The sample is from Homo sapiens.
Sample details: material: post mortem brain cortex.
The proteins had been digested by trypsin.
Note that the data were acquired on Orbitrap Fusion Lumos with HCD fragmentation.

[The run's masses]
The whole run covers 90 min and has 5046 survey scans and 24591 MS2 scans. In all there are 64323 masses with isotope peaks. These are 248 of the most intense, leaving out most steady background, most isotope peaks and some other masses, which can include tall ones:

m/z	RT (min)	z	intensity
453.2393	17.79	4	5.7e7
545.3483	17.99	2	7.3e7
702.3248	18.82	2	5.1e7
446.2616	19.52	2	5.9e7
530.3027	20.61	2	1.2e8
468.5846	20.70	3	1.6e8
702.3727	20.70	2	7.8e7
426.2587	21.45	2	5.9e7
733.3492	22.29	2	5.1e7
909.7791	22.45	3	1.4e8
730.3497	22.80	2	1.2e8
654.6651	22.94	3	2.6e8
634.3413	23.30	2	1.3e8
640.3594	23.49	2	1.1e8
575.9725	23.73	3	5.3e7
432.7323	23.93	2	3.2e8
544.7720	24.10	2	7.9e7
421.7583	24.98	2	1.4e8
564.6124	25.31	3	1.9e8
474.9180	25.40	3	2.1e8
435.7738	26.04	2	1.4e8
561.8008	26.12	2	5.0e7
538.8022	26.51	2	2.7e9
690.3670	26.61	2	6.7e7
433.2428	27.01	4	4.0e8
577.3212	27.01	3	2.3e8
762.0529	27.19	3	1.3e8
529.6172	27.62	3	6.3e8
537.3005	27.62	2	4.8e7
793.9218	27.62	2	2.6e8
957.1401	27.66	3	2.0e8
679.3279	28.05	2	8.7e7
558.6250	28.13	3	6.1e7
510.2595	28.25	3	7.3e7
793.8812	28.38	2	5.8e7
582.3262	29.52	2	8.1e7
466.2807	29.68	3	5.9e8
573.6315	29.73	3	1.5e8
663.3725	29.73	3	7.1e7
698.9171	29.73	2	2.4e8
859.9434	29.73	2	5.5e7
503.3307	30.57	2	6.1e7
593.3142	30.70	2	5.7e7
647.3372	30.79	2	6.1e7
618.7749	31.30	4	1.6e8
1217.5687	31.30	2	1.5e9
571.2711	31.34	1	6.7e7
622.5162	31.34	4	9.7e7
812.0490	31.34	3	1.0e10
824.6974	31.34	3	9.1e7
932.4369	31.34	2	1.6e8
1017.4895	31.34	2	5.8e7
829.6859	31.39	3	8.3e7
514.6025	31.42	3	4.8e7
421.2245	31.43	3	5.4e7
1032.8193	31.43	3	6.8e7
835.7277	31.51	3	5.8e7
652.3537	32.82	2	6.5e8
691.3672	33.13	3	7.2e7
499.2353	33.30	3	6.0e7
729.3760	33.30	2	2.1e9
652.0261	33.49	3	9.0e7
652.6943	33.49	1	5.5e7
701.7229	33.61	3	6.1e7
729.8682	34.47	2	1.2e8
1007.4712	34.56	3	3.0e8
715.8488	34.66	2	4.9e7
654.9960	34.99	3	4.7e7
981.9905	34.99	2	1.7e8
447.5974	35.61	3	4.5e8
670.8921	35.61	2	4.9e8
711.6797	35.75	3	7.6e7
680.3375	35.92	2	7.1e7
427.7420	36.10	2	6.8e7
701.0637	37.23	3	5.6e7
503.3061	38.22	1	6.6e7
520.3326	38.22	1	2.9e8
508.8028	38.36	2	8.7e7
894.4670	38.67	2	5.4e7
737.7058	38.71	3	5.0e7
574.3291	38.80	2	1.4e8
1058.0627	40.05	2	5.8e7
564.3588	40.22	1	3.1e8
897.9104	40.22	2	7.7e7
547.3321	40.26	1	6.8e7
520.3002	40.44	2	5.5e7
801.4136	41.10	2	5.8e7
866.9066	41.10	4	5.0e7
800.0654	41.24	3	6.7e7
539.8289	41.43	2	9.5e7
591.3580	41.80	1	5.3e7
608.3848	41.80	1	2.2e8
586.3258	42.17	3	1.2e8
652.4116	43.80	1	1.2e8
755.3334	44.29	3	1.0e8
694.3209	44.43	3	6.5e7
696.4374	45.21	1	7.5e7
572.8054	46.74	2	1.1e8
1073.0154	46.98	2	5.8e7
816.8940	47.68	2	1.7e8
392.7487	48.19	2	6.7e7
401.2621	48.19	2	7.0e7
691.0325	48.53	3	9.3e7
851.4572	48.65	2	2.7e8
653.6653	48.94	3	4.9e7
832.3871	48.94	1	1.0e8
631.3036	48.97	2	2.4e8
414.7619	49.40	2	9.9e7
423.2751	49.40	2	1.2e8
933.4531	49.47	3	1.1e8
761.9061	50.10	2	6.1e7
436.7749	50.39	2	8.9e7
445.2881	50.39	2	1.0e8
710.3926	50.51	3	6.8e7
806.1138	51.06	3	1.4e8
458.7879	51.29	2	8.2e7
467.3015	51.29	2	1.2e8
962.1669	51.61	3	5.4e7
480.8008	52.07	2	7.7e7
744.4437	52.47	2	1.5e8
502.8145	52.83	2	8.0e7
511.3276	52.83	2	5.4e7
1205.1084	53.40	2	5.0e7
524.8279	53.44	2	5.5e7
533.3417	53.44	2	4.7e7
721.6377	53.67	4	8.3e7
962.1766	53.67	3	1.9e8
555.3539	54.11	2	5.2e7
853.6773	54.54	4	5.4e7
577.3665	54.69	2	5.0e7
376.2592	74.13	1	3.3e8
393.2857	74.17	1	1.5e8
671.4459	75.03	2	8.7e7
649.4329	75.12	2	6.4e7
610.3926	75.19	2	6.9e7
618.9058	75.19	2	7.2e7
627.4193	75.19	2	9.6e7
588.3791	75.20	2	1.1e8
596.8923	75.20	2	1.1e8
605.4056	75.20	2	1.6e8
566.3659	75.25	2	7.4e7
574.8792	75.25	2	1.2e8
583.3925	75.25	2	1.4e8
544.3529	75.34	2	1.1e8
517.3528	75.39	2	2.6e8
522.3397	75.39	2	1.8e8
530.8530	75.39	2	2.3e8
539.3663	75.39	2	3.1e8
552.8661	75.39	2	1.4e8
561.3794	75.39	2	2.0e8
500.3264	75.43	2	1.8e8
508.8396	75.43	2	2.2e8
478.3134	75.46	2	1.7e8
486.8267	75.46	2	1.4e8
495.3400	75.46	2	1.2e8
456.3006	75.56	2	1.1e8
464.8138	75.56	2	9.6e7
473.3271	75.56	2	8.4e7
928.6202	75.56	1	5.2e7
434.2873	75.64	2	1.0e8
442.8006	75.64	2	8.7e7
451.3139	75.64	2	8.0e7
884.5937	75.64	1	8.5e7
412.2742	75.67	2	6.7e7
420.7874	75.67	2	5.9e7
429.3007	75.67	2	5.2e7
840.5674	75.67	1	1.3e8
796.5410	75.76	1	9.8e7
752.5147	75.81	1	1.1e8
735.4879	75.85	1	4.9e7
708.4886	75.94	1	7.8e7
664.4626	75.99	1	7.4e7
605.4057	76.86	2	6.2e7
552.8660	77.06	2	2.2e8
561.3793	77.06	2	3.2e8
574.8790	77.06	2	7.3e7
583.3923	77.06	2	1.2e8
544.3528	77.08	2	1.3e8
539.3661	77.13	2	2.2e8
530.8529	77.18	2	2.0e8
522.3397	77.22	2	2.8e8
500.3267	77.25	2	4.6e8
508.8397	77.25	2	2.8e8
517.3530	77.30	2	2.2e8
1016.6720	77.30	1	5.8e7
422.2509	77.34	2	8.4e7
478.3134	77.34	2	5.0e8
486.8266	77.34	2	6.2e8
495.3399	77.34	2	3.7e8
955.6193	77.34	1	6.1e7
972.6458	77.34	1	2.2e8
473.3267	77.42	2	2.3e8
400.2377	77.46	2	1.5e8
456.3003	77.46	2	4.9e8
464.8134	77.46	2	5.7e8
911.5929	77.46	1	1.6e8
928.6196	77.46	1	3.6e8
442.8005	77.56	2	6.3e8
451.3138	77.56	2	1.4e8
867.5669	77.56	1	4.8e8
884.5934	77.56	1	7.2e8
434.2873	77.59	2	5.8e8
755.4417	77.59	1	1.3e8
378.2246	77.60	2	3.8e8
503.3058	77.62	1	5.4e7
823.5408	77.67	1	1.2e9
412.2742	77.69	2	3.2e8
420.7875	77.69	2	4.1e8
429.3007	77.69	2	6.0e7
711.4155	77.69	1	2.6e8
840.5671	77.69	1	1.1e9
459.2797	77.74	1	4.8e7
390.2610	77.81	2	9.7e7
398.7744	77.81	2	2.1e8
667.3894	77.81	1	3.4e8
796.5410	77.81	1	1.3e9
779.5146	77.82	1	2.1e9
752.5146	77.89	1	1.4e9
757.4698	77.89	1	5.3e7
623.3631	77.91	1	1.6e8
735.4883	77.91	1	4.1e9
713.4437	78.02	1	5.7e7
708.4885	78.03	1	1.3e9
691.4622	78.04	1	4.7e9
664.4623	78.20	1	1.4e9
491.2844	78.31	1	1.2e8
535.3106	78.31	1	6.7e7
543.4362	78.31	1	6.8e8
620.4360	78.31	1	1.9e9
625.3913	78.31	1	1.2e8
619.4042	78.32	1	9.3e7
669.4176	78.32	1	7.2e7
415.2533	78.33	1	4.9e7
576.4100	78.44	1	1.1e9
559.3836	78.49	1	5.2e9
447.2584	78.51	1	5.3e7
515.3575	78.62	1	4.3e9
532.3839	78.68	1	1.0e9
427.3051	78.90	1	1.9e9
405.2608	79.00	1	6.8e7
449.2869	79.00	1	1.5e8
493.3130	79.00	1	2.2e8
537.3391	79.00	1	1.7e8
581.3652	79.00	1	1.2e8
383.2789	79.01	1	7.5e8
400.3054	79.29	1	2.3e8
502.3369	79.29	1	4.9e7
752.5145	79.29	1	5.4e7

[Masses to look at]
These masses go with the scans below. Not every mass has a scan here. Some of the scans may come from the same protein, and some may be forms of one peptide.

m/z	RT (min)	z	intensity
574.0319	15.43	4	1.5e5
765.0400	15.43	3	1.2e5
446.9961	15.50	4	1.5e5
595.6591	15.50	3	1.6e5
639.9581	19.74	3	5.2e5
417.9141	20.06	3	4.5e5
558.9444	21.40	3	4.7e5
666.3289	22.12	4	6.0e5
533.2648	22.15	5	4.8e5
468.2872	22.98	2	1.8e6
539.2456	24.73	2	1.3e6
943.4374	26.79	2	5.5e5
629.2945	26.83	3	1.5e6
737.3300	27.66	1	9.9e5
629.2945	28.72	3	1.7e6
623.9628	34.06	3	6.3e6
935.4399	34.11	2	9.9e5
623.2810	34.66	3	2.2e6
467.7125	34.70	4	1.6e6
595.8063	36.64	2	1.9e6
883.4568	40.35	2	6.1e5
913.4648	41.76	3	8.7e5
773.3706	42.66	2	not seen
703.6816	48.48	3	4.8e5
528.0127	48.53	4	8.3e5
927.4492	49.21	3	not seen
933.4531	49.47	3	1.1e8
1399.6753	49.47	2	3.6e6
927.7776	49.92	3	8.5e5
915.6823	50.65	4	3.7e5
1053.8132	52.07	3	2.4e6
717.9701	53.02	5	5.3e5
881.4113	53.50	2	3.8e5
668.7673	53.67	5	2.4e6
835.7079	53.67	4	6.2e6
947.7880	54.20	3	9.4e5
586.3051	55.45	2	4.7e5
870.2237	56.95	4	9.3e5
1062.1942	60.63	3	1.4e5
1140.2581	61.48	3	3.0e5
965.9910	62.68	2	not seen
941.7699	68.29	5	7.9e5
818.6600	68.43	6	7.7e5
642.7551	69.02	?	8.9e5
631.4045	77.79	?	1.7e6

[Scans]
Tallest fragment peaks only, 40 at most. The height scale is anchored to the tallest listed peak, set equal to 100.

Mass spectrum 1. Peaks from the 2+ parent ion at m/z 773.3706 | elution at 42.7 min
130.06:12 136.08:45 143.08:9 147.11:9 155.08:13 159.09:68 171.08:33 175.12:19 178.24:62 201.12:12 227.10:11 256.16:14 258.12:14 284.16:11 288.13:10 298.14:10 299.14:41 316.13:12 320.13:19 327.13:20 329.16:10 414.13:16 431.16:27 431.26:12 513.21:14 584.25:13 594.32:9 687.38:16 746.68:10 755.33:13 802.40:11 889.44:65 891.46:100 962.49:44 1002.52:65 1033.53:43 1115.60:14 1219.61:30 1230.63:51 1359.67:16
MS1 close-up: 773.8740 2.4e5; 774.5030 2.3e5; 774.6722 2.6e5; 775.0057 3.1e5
Proposed peptides:
#1 YYWAAPEAYLGNK, probability 0.99
Annotated peaks:
immonium Y: 136.08
internal AA: 143.08
y1: 147.11
immonium W: 159.09
internal PE: 227.10
internal WA: 258.12
internal APE: 298.14
a2: 299.14
b2: 327.13
internal WAA: 329.16
y4: 431.26
b3: 513.21
b4: 584.25
y5: 594.32
y8: 891.46
y9: 962.49
y10: 1033.53
y11: 1219.61

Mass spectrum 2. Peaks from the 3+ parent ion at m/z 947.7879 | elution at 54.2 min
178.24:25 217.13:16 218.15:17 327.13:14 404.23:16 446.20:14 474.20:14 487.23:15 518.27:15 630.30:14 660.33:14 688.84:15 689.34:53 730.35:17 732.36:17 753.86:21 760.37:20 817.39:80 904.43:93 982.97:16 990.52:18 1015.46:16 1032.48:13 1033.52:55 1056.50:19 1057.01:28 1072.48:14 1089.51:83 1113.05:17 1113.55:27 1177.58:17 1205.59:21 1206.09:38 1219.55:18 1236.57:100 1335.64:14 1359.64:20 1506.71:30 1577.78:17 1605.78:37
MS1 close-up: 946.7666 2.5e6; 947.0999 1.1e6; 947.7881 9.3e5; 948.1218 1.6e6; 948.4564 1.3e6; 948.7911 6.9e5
Proposed peptides:
#1 (+43.01)-SGPFGQIFRPDNFVFGQSGAGNNWAK, probability 0.75
Annotated peaks:
y2: 218.15
internal PDN: 327.13
y3: 404.23
internal PDNF: 474.20
y4: 518.27
y6: 689.34
b7: 730.35
b13^2+: 753.86
y7: 760.37
y8: 817.39
y9: 904.43
y18^2+: 982.97
y10-NH3: 1015.46
y10: 1032.48
b9: 1033.52
y19^2+: 1056.50
y19^2+ 13C: 1057.01
y11-NH3: 1072.48
y11: 1089.51
y20^2+: 1113.05
b10-NH3: 1113.55
y22^2+: 1205.59
y22^2+ 13C: 1206.09
y12: 1236.57
y13: 1335.64
b12: 1359.64
b13: 1506.71
a14: 1577.78
b14: 1605.78

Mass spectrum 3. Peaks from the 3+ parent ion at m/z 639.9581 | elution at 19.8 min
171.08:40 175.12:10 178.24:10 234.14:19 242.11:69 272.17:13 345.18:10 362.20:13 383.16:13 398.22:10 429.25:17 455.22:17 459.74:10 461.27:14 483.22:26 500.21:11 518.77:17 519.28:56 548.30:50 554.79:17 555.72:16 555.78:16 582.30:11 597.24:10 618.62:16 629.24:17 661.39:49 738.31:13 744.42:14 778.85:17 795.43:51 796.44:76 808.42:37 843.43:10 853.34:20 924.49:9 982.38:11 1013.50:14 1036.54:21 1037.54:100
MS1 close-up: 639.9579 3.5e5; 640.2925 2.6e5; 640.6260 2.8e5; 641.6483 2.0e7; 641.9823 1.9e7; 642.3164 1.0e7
Proposed peptides:
#1 MSM(+31.99)KEVDEQM(+15.99)LSVQSK, probability 0.50
#2 M(+31.99)SMKEVDEQM(+15.99)LSVQSK, probability 0.35
Annotated peaks (first sequence):
y2: 234.14
y3-NH3: 345.18
y3: 362.20
y8-H2O^2+: 459.74
y4: 461.27
y5: 548.30
b9^2+: 555.72
precursor-CH4SO^3+: 618.62
b10^2+: 629.24
y6: 661.39
b6: 738.31
y7-CH4SO: 744.42
y7: 808.42
b7: 853.34
b8: 982.38

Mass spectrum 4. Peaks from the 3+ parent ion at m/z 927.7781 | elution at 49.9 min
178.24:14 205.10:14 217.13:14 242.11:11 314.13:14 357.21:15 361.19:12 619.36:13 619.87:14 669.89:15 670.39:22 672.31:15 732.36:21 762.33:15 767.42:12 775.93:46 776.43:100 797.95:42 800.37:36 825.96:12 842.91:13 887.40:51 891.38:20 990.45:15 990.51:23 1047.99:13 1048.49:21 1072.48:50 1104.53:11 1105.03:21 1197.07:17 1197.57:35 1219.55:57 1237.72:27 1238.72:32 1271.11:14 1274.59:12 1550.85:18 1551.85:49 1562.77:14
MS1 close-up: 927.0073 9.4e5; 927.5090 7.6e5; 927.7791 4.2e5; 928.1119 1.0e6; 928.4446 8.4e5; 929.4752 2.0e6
Proposed peptides:
#1 SGPFGQIFRPDNFVFGQSGAGNN(-17.03)WAK, probability 0.20
#2 SGPFGQIFRPDNFVFGQSGAGN(-17.03)NWAK, probability 0.20
Annotated peaks (first sequence):
b3: 242.11
internal NFV: 361.19
y6: 672.31
b13^2+: 732.36
y8: 800.37
y9: 887.40
b9: 990.51
y19^2+: 1047.99
y19^2+ 13C: 1048.49
y11: 1072.48
y20^2+: 1104.53
y20^2+ 13C: 1105.03
y22^2+: 1197.07
y22^2+ 13C: 1197.57
y12: 1219.55
b14: 1562.77

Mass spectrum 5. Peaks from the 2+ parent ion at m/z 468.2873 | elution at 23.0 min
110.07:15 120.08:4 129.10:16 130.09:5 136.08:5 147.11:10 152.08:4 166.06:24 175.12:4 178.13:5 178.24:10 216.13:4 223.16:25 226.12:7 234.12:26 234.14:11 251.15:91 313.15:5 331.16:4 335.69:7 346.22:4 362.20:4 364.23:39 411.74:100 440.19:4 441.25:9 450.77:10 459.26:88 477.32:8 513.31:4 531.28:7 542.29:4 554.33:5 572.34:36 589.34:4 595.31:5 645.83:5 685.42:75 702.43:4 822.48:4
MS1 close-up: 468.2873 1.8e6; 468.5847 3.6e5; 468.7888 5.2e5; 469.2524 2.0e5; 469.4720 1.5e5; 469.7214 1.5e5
Proposed peptides:
#1 LHLLPGASK, probability 0.99
Annotated peaks:
immonium H: 110.07
y1-H2O: 129.10
y1-NH3: 130.09
y1: 147.11
y2-H2O: 216.13
a2: 223.16
internal PGA: 226.12
y2: 234.14
b2: 251.15
internal PGAS: 313.15
b3-H2O: 346.22
y4: 362.20
b3: 364.23
y8^2+: 411.74
y5-H2O: 441.25
y5: 459.26
b4: 477.32
y6-H2O: 554.33
y6: 572.34
y7: 685.42
b7: 702.43
y8: 822.48

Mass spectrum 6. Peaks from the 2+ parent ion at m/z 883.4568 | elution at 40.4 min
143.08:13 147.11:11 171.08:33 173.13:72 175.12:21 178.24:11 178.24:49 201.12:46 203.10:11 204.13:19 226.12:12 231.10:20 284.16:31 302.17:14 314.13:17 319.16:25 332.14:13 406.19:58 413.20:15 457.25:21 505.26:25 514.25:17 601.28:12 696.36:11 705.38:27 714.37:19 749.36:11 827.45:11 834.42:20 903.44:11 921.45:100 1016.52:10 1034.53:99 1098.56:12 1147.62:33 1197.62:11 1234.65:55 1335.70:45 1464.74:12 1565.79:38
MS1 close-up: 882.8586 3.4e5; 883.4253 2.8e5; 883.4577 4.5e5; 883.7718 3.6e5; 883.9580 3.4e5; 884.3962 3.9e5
Proposed peptides:
#1 TVTETSLLSESLVSN(+0.98)GK, probability 0.99
Annotated peaks:
y1: 147.11
a2: 173.13
b2: 201.12
internal TE-CO: 203.10
y2: 204.13
internal TE: 231.10
b3-H2O: 284.16
b3: 302.17
internal TET-H2O: 314.13
y3: 319.16
internal TET: 332.14
y4: 406.19
b4-H2O: 413.20
y5: 505.26
b5-H2O: 514.25
b6-H2O: 601.28
y7: 705.38
b7-H2O: 714.37
b8-H2O: 827.45
y8: 834.42
y9-H2O: 903.44
y9: 921.45
y10-H2O: 1016.52
y10: 1034.53
y11: 1147.62
y12: 1234.65
y13: 1335.70
y14: 1464.74
y15: 1565.79

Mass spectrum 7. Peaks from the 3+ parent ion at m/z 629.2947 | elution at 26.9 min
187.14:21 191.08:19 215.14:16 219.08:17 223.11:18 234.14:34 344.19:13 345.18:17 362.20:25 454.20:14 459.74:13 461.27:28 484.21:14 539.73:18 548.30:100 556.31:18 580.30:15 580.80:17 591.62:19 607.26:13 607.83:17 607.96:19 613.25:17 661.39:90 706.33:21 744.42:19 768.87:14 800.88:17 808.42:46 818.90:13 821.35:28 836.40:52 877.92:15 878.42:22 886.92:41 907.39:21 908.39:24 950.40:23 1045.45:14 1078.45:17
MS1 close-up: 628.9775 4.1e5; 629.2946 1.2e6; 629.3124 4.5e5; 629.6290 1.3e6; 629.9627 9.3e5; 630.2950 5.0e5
Proposed peptides:
#1 MSMKEVDEQM(+15.99)LSVQSK, probability 0.99
Annotated peaks:
a2: 191.08
b2: 219.08
y2: 234.14
y3-H2O: 344.19
y3-NH3: 345.18
y3: 362.20
y8-H2O^2+: 459.74
y4: 461.27
b9^2+: 539.73
y5: 548.30
b5: 607.26
precursor-CH4SO^3+: 607.96
b10^2+: 613.25
y6: 661.39
b6: 706.33
y7-CH4SO: 744.42
y7: 808.42
b7: 821.35
y15^2+: 877.92
y15^2+ 13C: 878.42
b8: 950.40
b9: 1078.45

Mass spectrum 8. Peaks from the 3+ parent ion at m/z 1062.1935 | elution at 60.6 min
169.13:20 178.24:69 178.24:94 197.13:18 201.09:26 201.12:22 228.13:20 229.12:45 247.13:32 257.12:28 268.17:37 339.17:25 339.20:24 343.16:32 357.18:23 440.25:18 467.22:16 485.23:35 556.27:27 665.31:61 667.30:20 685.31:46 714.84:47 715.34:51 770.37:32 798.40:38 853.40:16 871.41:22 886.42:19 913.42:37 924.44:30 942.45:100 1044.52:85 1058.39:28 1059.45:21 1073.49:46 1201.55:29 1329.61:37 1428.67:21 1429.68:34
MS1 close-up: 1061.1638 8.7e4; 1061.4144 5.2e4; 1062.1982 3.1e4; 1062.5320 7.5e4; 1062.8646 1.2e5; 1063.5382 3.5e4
Proposed peptides:
#1 PVAATNSETAMQQVLDNLGSLPSATGAAELDL, probability 0.90
Annotated peaks:
a2: 169.13
b2: 197.13
internal AE: 201.09
internal SL: 201.12
internal QV: 228.13
y2-H2O: 229.12
y2: 247.13
internal QQ: 257.12
b3: 268.17
b4: 339.20
internal LDN: 343.16
internal PSAT: 357.18
b5: 440.25
internal PSATGA: 485.23
b8: 770.37
b9-H2O: 853.40
b9: 871.41
b10-H2O: 924.44
b10: 942.45
y11: 1044.52
b11: 1073.49
b12: 1201.55
b13: 1329.61
b14: 1428.67
b14 13C: 1429.68

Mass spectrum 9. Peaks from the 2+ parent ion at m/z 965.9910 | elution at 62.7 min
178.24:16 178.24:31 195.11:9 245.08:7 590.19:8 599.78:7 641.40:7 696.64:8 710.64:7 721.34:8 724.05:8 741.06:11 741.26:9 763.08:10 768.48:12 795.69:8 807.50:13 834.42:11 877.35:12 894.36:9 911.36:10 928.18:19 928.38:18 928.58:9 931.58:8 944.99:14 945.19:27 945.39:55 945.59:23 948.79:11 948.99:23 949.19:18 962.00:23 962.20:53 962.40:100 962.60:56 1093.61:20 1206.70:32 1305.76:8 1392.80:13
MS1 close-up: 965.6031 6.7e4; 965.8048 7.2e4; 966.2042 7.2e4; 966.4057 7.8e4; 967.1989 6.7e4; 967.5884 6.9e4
Proposed peptides:
#1 EDFM(+15.99)SVLSDIEYILIK, probability 0.90
Annotated peaks:
b2: 245.08
y9: 1093.61
y10: 1206.70
y11: 1305.76
y12: 1392.80

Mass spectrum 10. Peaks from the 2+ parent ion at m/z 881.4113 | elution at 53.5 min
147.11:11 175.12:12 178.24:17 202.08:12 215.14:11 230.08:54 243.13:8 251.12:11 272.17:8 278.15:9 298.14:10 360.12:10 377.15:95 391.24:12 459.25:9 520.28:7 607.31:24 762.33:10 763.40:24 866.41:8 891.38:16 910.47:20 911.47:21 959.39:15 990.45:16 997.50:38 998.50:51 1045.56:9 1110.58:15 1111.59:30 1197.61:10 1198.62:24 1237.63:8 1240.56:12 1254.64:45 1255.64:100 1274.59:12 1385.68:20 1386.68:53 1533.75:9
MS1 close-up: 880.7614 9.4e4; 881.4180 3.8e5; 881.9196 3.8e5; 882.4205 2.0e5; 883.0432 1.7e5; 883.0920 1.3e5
Proposed peptides:
#1 NDFMGSLSFGVSELMK, probability 0.99
Annotated peaks:
y1: 147.11
a2: 202.08
internal EL-CO: 215.14
b2: 230.08
internal EL: 243.13
y2: 278.15
b3-NH3: 360.12
b3: 377.15
y3: 391.24
y4: 520.28
y5: 607.31
y7: 763.40
y8: 910.47
y8 13C: 911.47
y9: 997.50
y10: 1110.58
y11: 1197.61
y12: 1254.64
y13: 1385.68

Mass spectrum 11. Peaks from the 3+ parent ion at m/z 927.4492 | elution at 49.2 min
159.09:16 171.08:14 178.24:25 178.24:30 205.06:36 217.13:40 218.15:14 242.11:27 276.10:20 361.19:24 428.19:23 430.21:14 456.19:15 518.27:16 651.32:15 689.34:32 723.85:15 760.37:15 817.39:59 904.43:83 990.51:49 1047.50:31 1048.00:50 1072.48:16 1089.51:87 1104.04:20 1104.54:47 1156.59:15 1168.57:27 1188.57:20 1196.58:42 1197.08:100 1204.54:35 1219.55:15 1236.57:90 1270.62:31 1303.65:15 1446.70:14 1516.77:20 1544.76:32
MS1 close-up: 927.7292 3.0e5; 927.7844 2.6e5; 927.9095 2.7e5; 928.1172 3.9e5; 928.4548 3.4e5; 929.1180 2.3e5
Proposed peptides:
#1 SGPFGQIFRPD(-18.01)NFVFGQSGAGNNWAK, probability 0.80
Annotated peaks:
immonium W: 159.09
y2: 218.15
b3: 242.11
internal NFV: 361.19
b5-H2O: 428.19
internal PFGQ: 430.21
internal PD(-18.01)NF: 456.19
y4: 518.27
y6: 689.34
y7: 760.37
y8: 817.39
y9: 904.43
b9: 990.51
y19^2+: 1047.50
y19^2+ 13C: 1048.00
y11-NH3: 1072.48
y11: 1089.51
y20^2+: 1104.04
y20^2+ 13C: 1104.54
y22^2+: 1196.58
y22^2+ 13C: 1197.08
y12-NH3: 1219.55
y12: 1236.57
a14: 1516.77
b14: 1544.76

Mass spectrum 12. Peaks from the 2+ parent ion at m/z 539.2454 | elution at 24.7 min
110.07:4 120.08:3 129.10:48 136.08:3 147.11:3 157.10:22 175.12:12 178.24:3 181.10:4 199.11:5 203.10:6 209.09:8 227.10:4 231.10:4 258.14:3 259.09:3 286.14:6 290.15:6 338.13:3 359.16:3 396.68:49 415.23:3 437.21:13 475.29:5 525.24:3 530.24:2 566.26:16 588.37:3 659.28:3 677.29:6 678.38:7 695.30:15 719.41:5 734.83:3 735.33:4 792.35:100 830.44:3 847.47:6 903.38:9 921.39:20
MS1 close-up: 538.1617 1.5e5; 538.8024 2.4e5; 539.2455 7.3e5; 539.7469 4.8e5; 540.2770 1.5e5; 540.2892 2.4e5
Proposed peptides:
#1 GVEPEEFDR, probability 0.99
Annotated peaks:
immonium F: 120.08
a2: 129.10
b2: 157.10
y1: 175.12
internal EP-CO: 199.11
internal EP-H2O: 209.09
internal EP: 227.10
internal EE-CO: 231.10
a3: 258.14
internal EE: 259.09
b3: 286.14
y2: 290.15
y6^2+: 396.68
y3: 437.21
precursor-H2O^2+: 530.24
y4: 566.26
y5-H2O: 677.29
y5: 695.30
y6: 792.35
y7: 921.39

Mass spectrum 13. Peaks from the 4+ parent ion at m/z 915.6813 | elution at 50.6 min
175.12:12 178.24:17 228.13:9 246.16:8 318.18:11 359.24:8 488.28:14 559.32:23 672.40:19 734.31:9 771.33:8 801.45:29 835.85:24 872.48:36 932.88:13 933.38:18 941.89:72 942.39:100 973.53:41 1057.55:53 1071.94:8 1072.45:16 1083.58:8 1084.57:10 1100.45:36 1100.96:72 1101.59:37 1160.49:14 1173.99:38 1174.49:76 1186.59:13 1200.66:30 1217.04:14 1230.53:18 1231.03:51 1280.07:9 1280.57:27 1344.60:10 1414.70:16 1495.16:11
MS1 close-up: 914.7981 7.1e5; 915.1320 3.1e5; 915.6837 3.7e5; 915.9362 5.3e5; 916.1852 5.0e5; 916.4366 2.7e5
Proposed peptides:
#1 SRAPGPRDTDDDEEEPDPYGFIVQTAEIAEIAR, probability 0.99
Annotated peaks:
y1: 175.12
internal VQ: 228.13
y2: 246.16
internal GFI: 318.18
y3: 359.24
y4: 488.28
y5: 559.32
y6: 672.40
b14^2+: 771.33
y7: 801.45
b15^2+: 835.85
y8: 872.48
b17-H2O^2+: 932.88
b17-NH3^2+: 933.38
b17^2+: 941.89
b17^2+ 13C: 942.39
y9: 973.53
b19^2+: 1071.94
b19^2+ 13C: 1072.45
y10-H2O: 1083.58
y10-NH3: 1084.57
b20^2+: 1100.45
b20^2+ 13C: 1100.96
y10: 1101.59
b21^2+: 1173.99
b21^2+ 13C: 1174.49
y11: 1200.66
b22^2+: 1230.53
b22^2+ 13C: 1231.03
b23^2+: 1280.07
b23^2+ 13C: 1280.57

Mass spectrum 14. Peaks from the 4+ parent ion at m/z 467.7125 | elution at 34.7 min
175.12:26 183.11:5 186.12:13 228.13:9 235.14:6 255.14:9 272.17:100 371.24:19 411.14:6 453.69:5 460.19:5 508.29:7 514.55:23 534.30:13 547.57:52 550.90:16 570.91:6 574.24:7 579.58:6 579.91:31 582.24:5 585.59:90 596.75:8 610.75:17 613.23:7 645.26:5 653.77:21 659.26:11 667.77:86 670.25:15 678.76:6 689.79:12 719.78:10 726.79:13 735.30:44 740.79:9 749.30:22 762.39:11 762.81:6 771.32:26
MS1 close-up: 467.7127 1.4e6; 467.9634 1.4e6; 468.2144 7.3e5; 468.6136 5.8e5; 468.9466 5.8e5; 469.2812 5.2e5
Proposed peptides:
#1 INVYYNEATGGNYVPR, carrying a calcium ion in place of two protons (+37.947 Da) at an undetermined site, probability 0.90
Annotated peaks:
y1: 175.12
y3^2+: 186.12
b2: 228.13
y2-NH3: 255.14
y2: 272.17
y3: 371.24
y4: 534.30
y12^2+: 689.79
y7: 762.39
y13-NH3^2+: 762.81
y13^2+: 771.32

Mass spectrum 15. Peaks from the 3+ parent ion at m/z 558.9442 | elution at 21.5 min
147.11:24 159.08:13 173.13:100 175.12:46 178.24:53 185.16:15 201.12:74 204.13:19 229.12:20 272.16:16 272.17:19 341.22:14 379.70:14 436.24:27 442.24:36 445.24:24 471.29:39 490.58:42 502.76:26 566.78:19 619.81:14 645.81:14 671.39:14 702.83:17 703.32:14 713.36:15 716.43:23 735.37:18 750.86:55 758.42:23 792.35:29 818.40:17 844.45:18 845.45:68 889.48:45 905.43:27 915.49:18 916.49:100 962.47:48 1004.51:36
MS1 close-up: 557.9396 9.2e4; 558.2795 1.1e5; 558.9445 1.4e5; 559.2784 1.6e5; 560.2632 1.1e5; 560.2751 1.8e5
Proposed peptides:
#1 LRDGRGVEPEEFDR, probability 0.90
Annotated peaks:
y1: 175.12
b4: 442.24
b11^2+: 619.81
y11^2+: 645.81
y12^2+: 703.32
b13^2+: 750.86
y6: 792.35

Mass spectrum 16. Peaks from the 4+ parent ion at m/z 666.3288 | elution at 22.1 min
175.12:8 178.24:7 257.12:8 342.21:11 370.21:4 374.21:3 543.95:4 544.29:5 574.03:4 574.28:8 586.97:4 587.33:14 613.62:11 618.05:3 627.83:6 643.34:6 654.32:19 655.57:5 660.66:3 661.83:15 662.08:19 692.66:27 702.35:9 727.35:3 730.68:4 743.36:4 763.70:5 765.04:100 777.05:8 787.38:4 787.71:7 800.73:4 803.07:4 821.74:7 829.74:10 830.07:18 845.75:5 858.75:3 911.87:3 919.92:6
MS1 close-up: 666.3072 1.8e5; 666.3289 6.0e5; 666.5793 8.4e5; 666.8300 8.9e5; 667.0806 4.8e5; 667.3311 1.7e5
Proposed peptides:
#1 ASSATFRPVIRGDRDESDDGGVAQR, probability 0.90
Annotated peaks:
y1: 175.12
y3: 374.21
b15^3+: 543.95
b15^3+ 13C: 544.29
b16^3+: 586.97
y6: 587.33
b18^3+: 654.32
precursor-H2O^4+: 661.83
precursor-NH3^4+: 662.08
b19^3+: 692.66
y7: 702.35
b21^3+: 730.68
b22^3+: 763.70
b23^3+: 787.38
b23^3+ 13C: 787.71
b24^3+: 830.07

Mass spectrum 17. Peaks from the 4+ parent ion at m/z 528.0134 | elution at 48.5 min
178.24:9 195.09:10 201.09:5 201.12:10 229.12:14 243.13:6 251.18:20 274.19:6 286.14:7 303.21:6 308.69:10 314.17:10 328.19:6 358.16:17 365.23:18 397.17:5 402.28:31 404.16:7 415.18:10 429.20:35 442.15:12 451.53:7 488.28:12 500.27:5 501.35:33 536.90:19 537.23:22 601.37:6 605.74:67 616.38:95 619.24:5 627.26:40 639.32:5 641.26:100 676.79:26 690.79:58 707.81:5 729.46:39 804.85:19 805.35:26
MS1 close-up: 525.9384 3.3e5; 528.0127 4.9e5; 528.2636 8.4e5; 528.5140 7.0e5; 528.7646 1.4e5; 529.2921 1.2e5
Proposed peptides:
#1 GHYTEGAELVDAVLDVVRK + a calcium ion in place of two protons (+37.947 Da) (site open), probability 0.90
Annotated peaks:
b2: 195.09
internal LD-CO: 201.12
internal LD: 229.12
y4^2+: 251.18
internal VDA: 286.14
y2: 303.21
y5^2+: 308.69
internal DVV: 314.17
internal LVD: 328.19
y6^2+: 365.23
y3: 402.28
b8^2+: 442.15
y4: 501.35
b11^2+: 605.74
y5: 616.38
b12^2+: 641.26
b13^2+: 690.79
y6: 729.46
b15^2+: 804.85
b15^2+ 13C: 805.35

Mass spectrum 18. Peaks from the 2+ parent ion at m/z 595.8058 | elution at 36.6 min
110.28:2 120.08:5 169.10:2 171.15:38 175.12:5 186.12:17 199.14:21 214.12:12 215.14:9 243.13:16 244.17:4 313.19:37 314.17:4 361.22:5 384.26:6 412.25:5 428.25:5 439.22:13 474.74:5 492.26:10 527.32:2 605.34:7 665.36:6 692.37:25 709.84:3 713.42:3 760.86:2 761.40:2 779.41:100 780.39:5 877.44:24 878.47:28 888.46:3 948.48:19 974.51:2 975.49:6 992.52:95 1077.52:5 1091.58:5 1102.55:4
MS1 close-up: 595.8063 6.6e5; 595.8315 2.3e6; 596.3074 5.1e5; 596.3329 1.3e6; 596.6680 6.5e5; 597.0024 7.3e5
Proposed peptides:
#1 IEAPDFETLR, probability 0.99
Annotated peaks:
immonium F: 120.08
y1: 175.12
a2: 215.14
b2: 243.13
b3: 314.17
y7^2+: 439.22
y8^2+: 474.74
y5: 665.36
y6: 780.39
y7: 877.44
y8: 948.48
y9: 1077.52

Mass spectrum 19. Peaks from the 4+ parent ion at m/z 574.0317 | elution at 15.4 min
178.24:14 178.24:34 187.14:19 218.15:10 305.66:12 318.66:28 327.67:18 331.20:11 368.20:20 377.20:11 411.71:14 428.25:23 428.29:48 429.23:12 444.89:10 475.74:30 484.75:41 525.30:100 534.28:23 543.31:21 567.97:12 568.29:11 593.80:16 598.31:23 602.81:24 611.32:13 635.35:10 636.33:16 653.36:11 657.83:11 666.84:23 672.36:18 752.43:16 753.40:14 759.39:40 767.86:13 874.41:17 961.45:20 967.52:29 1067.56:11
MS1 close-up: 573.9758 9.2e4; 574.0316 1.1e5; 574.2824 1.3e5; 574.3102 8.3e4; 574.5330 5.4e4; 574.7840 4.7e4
Proposed peptides:
#1 TLKGHKHEDGTQSDSEDPLAK, probability 0.90
Annotated peaks:
a2: 187.14
y2: 218.15
y4: 428.29
b12^3+: 444.89
y5-H2O: 525.30
y5: 543.31
b11-H2O^2+: 593.80
b11^2+: 602.81
b12-H2O^2+: 657.83
b12^2+: 666.84
y6: 672.36
y7: 759.39
b14^2+: 767.86
y8: 874.41
y9: 961.45
Likely interfering peptide: RGTHTTVSQVQPPPSK, 3+, precursor 573.98. Ions: y3 331.20, y4 428.25, y6 653.36, y7 752.43, b7 753.40, y9 967.52, b10 1067.56

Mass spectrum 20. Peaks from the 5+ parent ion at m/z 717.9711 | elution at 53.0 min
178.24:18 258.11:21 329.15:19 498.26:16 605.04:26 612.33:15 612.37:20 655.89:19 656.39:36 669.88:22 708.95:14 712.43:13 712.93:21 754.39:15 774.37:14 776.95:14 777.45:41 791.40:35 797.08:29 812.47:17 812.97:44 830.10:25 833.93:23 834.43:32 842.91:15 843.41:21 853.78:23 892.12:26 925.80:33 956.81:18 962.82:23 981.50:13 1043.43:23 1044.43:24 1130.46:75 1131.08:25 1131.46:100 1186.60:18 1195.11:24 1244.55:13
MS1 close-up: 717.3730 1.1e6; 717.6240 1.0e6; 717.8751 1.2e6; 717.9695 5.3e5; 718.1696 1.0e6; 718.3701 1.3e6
Proposed peptides:
#1 GLIDAAAAQTDAVQDALEHLEDHQDKLLLWSAK, probability 0.90
Annotated peaks:
internal DAA: 258.11
internal DAAA: 329.15
b7: 612.33
y11^2+: 669.88
y19^3+: 754.39
y20^3+: 797.08
y21^3+: 830.10
y22^3+: 853.78
y23^3+: 892.12
y24^3+: 925.80
y16^2+: 981.50
y19^2+: 1131.08
y20-NH3^2+: 1186.60
y20^2+: 1195.11

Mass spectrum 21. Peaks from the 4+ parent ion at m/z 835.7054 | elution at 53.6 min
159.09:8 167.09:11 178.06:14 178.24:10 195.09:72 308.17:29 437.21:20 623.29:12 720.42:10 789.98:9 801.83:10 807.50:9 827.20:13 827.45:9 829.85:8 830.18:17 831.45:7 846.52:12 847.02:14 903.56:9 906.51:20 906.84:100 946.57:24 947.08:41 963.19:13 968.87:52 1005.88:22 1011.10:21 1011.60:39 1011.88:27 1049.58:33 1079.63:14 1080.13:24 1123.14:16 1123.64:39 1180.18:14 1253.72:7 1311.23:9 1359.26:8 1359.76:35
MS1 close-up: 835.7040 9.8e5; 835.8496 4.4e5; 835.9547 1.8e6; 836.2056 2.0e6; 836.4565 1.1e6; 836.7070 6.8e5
Proposed peptides:
#1 GHIEWPDFLSHESLLLLQQLRPQNSLLR, probability 0.90
Annotated peaks:
immonium W: 159.09
a2: 167.09
b2: 195.09
b3: 308.17
b4: 437.21
b5: 623.29
y13^2+: 789.98
precursor-NH3^4+: 831.45
y14^2+: 846.52
y14^2+ 13C: 847.02
y23^3+: 906.51
y16^2+: 946.57
y16^2+ 13C: 947.08
y17^2+: 1011.10
y17^2+ 13C: 1011.60
y18^2+: 1079.63
y18^2+ 13C: 1080.13
y19^2+: 1123.14
y19^2+ 13C: 1123.64
y23^2+: 1359.26

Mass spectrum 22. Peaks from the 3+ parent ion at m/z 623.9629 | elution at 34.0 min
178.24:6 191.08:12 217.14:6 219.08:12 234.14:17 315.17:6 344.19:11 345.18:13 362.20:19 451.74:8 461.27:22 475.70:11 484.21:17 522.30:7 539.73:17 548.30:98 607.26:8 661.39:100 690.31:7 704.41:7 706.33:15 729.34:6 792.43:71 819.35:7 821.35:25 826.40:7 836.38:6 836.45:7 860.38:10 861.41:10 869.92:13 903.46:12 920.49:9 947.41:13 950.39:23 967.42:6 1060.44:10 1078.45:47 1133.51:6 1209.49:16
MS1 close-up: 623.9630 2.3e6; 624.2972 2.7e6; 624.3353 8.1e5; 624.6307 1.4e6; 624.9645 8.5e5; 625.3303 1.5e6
Against scan 7, this peptide measures about 16.00 Da lighter. The peaks in common include scan 7's b8, b9, b9^2+, y2, y3, y4, y5 and y6. Moved by the same mass, divided by the ion's charge: that scan's y7 to 792.43, y15^2+ to 869.92.
Proposed peptides:
#1 MSMKEVDEQMLSVQSK, probability 0.99
Annotated peaks:
a2: 191.08
b2: 219.08
y2: 234.14
internal SVQ: 315.17
y3-H2O: 344.19
y3-NH3: 345.18
y3: 362.20
y8-H2O^2+: 451.74
y4: 461.27
b8^2+: 475.70
b9^2+: 539.73
y5: 548.30
b5: 607.26
y6: 661.39
b6: 706.33
y7: 792.43
b7: 821.35
y14^2+: 826.40
y15-NH3^2+: 861.41
y15^2+: 869.92
y8-NH3: 903.46
y8: 920.49
b8: 950.39
b9-H2O: 1060.44
b9: 1078.45
b10: 1209.49

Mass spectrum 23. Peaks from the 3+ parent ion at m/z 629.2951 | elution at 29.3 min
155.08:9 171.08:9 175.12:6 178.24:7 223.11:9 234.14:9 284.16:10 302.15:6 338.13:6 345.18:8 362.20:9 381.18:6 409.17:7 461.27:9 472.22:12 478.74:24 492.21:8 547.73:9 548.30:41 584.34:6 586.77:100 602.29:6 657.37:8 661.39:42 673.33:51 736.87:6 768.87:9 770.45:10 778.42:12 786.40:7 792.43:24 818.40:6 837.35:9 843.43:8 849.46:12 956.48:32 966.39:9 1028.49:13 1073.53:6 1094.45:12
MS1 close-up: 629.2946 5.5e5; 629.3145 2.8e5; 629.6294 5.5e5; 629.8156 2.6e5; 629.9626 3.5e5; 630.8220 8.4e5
The same precursor as scan 7, but 2 min later. A modification may sit on another residue here, which would move the fragments between the two sites. Shared peaks include that scan's y2, y3, y4, y5 and y6.
Proposed peptides:
#1 MSM(+15.99)KEVDEQMLSVQSK, probability 0.60
#2 M(+15.99)SMKEVDEQMLSVQSK, probability 0.40
Annotated peaks (first sequence):
y2: 234.14
y3-NH3: 345.18
y3: 362.20
y4: 461.27
internal SM(+15.99)KE: 492.21
b9^2+: 547.73
y5: 548.30
y6: 661.39
y7: 792.43
b7: 837.35
b8: 966.39
b9: 1094.45

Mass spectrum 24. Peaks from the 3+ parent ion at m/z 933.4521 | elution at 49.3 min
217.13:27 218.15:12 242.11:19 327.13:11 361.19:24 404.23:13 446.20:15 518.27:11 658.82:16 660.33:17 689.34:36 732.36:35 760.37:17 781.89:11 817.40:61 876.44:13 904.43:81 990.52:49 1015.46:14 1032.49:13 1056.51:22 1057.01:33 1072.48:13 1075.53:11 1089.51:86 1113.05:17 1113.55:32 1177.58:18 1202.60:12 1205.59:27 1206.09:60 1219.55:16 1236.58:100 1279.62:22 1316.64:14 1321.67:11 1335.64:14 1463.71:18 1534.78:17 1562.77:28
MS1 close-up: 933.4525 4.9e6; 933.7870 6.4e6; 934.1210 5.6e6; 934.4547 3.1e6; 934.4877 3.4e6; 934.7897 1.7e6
Proposed peptides:
#1 SGPFGQIFRPDNFVFGQSGAGNNWAK, probability 0.99
Annotated peaks:
y2: 218.15
b3: 242.11
internal PDN: 327.13
internal NFV: 361.19
y3: 404.23
b5: 446.20
y4: 518.27
b12^2+: 658.82
y6: 689.34
b13^2+: 732.36
y7: 760.37
b14^2+: 781.89
y8: 817.40
y9: 904.43
b9: 990.52
y10-NH3: 1015.46
y10: 1032.49
y19^2+: 1056.51
y19^2+ 13C: 1057.01
y11-NH3: 1072.48
y11: 1089.51
y20^2+: 1113.05
y20^2+ 13C: 1113.55
b11: 1202.60
y22^2+: 1205.59
y22^2+ 13C: 1206.09
y12-NH3: 1219.55
y12: 1236.58
b12: 1316.64
y13: 1335.64
b13: 1463.71
a14: 1534.78
b14: 1562.77

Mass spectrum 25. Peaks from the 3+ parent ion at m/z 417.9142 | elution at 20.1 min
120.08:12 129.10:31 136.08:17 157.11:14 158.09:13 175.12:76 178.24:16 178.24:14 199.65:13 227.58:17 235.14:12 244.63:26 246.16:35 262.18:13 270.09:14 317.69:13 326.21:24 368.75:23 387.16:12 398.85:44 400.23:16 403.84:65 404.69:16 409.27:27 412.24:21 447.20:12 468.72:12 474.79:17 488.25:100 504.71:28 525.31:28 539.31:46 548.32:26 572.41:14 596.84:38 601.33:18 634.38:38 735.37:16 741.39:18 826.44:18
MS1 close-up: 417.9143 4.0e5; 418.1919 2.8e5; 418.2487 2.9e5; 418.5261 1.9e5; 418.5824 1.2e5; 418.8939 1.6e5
Proposed peptides:
#1 RRLPQLPSER, probability 0.99
Annotated peaks:
b2^2+: 157.11
y1-NH3: 158.09
y1: 175.12
y4^2+: 244.63
b4^2+: 262.18
b5-NH3^2+: 317.69
b5^2+: 326.21
b3-NH3: 409.27
precursor-NH3^3+: 412.24
b8^2+: 474.79
y4: 488.25
b9^2+: 539.31
y9^2+: 548.32
y5: 601.33
b5-NH3: 634.38
y7: 826.44

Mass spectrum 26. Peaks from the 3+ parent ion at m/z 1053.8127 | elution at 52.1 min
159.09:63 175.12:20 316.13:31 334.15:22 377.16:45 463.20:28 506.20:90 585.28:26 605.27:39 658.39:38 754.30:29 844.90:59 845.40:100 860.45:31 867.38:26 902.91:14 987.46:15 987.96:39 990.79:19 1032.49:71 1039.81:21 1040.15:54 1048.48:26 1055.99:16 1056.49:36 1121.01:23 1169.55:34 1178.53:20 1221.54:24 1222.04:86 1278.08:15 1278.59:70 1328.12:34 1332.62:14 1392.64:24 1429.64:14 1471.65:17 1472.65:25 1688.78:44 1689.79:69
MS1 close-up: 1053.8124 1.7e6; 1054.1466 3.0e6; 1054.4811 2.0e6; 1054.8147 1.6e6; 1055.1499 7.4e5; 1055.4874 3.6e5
Proposed peptides:
#1 (+43.01)-FWEVISDEHGIDPTGTYHGDSDLQLER, probability 0.80
Annotated peaks:
immonium W: 159.09
y1: 175.12
internal WE: 316.13
b2: 377.16
b3: 506.20
y10^2+: 585.28
b4: 605.27
y5: 658.39
y15^2+: 844.90
y15^2+ 13C: 845.40
y7: 860.45
y18^2+: 987.46
y9: 1032.49
y19^2+: 1055.99
y19^2+ 13C: 1056.49
y10: 1169.55
y22^2+: 1221.54
y23^2+: 1278.08
y11: 1332.62
b12: 1471.65
b12 13C: 1472.65
y15: 1688.78
y15 13C: 1689.79

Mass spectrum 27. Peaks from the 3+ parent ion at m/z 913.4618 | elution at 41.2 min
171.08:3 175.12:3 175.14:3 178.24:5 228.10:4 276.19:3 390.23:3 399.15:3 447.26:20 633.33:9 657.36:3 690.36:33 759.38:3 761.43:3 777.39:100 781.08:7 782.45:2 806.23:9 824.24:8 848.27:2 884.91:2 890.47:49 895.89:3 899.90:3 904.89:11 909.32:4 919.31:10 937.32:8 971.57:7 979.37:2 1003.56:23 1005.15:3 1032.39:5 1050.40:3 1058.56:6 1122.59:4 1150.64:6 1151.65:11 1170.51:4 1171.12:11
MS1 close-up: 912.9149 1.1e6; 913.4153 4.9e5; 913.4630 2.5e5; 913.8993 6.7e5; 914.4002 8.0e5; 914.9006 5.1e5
Proposed peptides:
#1 (-17.03)-QGETPGASSDLNRLDKDPIYVGGLPR, probability 0.60
Annotated peaks:
y1: 175.12
b4: 399.15
y7: 761.43
y9: 971.57

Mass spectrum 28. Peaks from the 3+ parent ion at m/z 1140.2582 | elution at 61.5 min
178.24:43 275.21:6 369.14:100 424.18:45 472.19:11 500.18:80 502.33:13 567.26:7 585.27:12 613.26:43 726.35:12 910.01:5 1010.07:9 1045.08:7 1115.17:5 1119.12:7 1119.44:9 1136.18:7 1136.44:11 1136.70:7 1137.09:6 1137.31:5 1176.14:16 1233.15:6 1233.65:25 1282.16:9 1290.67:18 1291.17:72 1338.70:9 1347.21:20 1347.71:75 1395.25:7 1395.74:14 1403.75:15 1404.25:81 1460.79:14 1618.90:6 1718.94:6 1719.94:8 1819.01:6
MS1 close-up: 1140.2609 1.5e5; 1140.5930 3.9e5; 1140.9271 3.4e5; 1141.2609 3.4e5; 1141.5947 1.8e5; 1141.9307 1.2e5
Proposed peptides:
#1 (-17.03)-QAADMILLDDNFASIVTGVEEGRLIFDNLKK, probability 0.90
Annotated peaks:
y2: 275.21
b4: 369.14
a5: 472.19
b5: 500.18
y4: 502.33
a6: 585.27
b6: 613.26
b7: 726.35
y19^2+: 1045.08
y22^2+: 1233.15
y23-NH3^2+: 1282.16
y23^2+: 1290.67
y24-NH3^2+: 1338.70
y24^2+: 1347.21
y25-NH3^2+: 1395.25
y25-NH3^2+ 13C: 1395.74
y25^2+: 1403.75
y15: 1718.94
y15 13C: 1719.94

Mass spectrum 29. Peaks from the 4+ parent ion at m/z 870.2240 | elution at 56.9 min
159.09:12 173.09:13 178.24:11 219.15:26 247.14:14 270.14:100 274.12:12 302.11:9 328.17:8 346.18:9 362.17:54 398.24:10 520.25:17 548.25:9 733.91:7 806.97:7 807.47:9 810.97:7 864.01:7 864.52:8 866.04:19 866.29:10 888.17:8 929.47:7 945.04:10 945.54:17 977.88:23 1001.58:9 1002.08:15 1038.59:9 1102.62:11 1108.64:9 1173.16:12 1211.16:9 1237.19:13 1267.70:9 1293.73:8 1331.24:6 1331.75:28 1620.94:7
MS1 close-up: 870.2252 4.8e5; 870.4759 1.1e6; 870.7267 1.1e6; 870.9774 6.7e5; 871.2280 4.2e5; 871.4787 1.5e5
Proposed peptides:
#1 FVDWPTFLQENVLYILAARPNSAAIHLKPPG, probability 0.90
Annotated peaks:
immonium W: 159.09
y2: 173.09
a2: 219.15
b2: 247.14
y3: 270.14
internal DW-CO: 274.12
internal DW: 302.11
internal PTF-H2O: 328.17
internal PTF: 346.18
b3: 362.17
y4: 398.24
a4: 520.25
b4: 548.25
y16^2+: 806.97
y16^2+ 13C: 807.47
y18^2+: 945.04
y18^2+ 13C: 945.54
y19^2+: 1001.58
y19^2+ 13C: 1002.08

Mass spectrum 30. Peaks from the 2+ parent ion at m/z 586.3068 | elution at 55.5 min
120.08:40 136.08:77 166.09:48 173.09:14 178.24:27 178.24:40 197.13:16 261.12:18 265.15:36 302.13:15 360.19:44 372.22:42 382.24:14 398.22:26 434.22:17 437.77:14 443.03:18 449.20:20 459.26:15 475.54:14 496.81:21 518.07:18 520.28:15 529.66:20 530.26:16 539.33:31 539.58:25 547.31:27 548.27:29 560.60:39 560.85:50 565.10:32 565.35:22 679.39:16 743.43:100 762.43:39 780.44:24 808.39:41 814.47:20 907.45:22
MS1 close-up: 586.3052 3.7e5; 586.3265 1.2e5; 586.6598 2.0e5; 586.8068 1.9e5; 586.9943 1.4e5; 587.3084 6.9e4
Proposed peptides:
#1 TAEFVPYVVF, probability 0.99
Annotated peaks:
immonium F: 120.08
immonium Y: 136.08
y1: 166.09
b2: 173.09
y2: 265.15
b3: 302.13
internal VPY: 360.19
b4: 449.20
internal VPYV: 459.26
a5: 520.28
b5-H2O: 530.26
b5: 548.27
b7: 808.39
b8: 907.45

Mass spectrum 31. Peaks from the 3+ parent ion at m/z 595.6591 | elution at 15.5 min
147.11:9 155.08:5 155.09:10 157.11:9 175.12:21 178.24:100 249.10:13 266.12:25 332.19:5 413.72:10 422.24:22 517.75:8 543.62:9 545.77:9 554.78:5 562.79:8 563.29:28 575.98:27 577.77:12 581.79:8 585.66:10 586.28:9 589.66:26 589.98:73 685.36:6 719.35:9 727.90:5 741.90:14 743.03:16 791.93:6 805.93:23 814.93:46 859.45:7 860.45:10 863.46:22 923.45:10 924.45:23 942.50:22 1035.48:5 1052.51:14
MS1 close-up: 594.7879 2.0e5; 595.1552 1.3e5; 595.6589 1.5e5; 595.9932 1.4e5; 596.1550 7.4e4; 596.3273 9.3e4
Proposed peptides:
#1 RPAQPHRPSPASSLQR, probability 0.90
Annotated peaks:
y1-H2O: 157.11
y1: 175.12
b7-NH3^2+: 413.72
b7^2+: 422.24
y15^3+: 543.62
precursor-H2O^3+: 589.66
precursor-NH3^3+: 589.98
b13^2+: 685.36
b14^2+: 741.90
b15^2+: 805.93
y15^2+: 814.93
y9: 942.50

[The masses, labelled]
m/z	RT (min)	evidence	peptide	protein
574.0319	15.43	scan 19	TLKGHKHEDGTQSDSEDPLAK	CEP170B
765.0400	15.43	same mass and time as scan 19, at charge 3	TLKGHKHEDGTQSDSEDPLAK	CEP170B
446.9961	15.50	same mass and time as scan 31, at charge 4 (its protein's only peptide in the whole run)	RPAQPHRPSPASSLQR	SH3PXD2A (rests on one peptide)
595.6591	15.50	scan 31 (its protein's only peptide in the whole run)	RPAQPHRPSPASSLQR	SH3PXD2A (rests on one peptide)
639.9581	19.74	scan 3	MSM(+31.99)KEVDEQM(+15.99)LSVQSK (site uncertain)	TUBB4A
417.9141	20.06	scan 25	RRLPQLPSER	CEP170B
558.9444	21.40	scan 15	LRDGRGVEPEEFDR	PHF24
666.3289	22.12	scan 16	ASSATFRPVIRGDRDESDDGGVAQR	CEP170B
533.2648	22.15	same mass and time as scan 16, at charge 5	ASSATFRPVIRGDRDESDDGGVAQR	CEP170B
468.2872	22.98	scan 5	LHLLPGASK	RPH3A (or a close relative)
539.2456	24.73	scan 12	GVEPEEFDR	PHF24
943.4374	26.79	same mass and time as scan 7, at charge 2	MSMKEVDEQM(+15.99)LSVQSK	TUBB4A
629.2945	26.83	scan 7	MSMKEVDEQM(+15.99)LSVQSK	TUBB4A
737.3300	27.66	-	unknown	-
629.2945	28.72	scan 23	MSM(+15.99)KEVDEQMLSVQSK (site uncertain)	TUBB4A
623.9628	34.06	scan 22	MSMKEVDEQMLSVQSK	TUBB4A
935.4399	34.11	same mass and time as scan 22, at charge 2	MSMKEVDEQMLSVQSK	TUBB4A
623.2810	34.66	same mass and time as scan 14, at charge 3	INVYYNEATGGNYVPR + a calcium ion in place of two protons (+37.947 Da) (site open)	TUBB4A
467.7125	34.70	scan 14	INVYYNEATGGNYVPR + a calcium ion in place of two protons (+37.947 Da) (site open)	TUBB4A
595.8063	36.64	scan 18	IEAPDFETLR	MPP2
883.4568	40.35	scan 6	TVTETSLLSESLVSN(+0.98)GK	LAMA1
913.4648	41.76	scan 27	(-17.03)-QGETPGASSDLNRLDKDPIYVGGLPR (uncertain)	LAMA1, if the peptide is right
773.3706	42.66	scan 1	YYWAAPEAYLGNK	LAMA1
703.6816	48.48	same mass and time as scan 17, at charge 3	GHYTEGAELVDAVLDVVRK plus a calcium ion in place of two protons (+37.947 Da), site not determined	TUBB4A (or a close relative)
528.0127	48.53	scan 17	GHYTEGAELVDAVLDVVRK, carrying a calcium ion in place of two protons (+37.947 Da) at an undetermined site	TUBB4A (or a close relative)
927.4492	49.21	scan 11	SGPFGQIFRPD(-18.01)NFVFGQSGAGNNWAK (uncertain)	TUBB4A (or a close relative), if the peptide is right
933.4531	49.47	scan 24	SGPFGQIFRPDNFVFGQSGAGNNWAK	TUBB4A (or a close relative)
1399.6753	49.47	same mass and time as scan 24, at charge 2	SGPFGQIFRPDNFVFGQSGAGNNWAK	TUBB4A (or a close relative)
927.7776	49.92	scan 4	SGPFGQIFRPDNFVFGQSGAGNN(-17.03)WAK (only a guess)	TUBB4A (or a close relative), if the peptide is right
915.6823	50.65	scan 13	SRAPGPRDTDDDEEEPDPYGFIVQTAEIAEIAR	CEP170B
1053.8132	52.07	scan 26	(+43.01)-FWEVISDEHGIDPTGTYHGDSDLQLER (uncertain)	TUBB4A (or a close relative), if the peptide is right
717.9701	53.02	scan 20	GLIDAAAAQTDAVQDALEHLEDHQDKLLLWSAK	LAMA1
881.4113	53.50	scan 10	NDFMGSLSFGVSELMK	PRKCA
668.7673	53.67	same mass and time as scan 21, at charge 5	GHIEWPDFLSHESLLLLQQLRPQNSLLR	PHF24
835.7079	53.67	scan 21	GHIEWPDFLSHESLLLLQQLRPQNSLLR	PHF24
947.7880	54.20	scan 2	(+43.01)-SGPFGQIFRPDNFVFGQSGAGNNWAK (uncertain)	TUBB4A (or a close relative), if the peptide is right
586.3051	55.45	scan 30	TAEFVPYVVF	MPP2
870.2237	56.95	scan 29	FVDWPTFLQENVLYILAARPNSAAIHLKPPG	PHF24
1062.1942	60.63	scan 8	PVAATNSETAMQQVLDNLGSLPSATGAAELDL	MPP2
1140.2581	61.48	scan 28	(-17.03)-QAADMILLDDNFASIVTGVEEGRLIFDNLKK	ATP1A1 (or a close relative)
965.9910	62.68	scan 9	EDFM(+15.99)SVLSDIEYILIK	LAMA1
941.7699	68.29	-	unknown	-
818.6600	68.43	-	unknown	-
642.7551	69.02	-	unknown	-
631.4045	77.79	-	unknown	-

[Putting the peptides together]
- Scans 1, 6, 9 and 20: 4 peptides of Laminin subunit alpha-1 (LAMA1, P25391). These scans cover residues 567-579, 1308-1323, 1815-1847 and 1926-1942 of its 3075 residues. Scan 27 may belong here too.
- Scans 3, 7, 14, 17, 22, 23 and 24: 4 peptides of Tubulin beta-4A chain (TUBB4A, P04350). These scans cover residues 47-62, 78-122 and 321-336 of its 444 residues. 2 of the peptides could also come from a close relative. Scans 2, 4, 11 and 26 may belong here too.
- Scans 8, 18 and 30: 3 peptides of MAGUK p55 subfamily member 2 (MPP2, Q14168). These scans cover residues 2-33 and 482-501 of its 576 residues.
- Scans 12, 15, 21 and 29: 4 peptides of PHD finger protein 24 (PHF24, Q9UPV7). These scans cover residues 82-95, 261-288 and 370-400 of its 400 residues.
- Scans 13, 16, 19 and 25: 4 peptides of Centrosomal protein of 170 kDa protein B (CEP170B, Q9Y4F5). These scans cover residues 348-368, 603-627, 699-708 and 1296-1328 of its 1589 residues.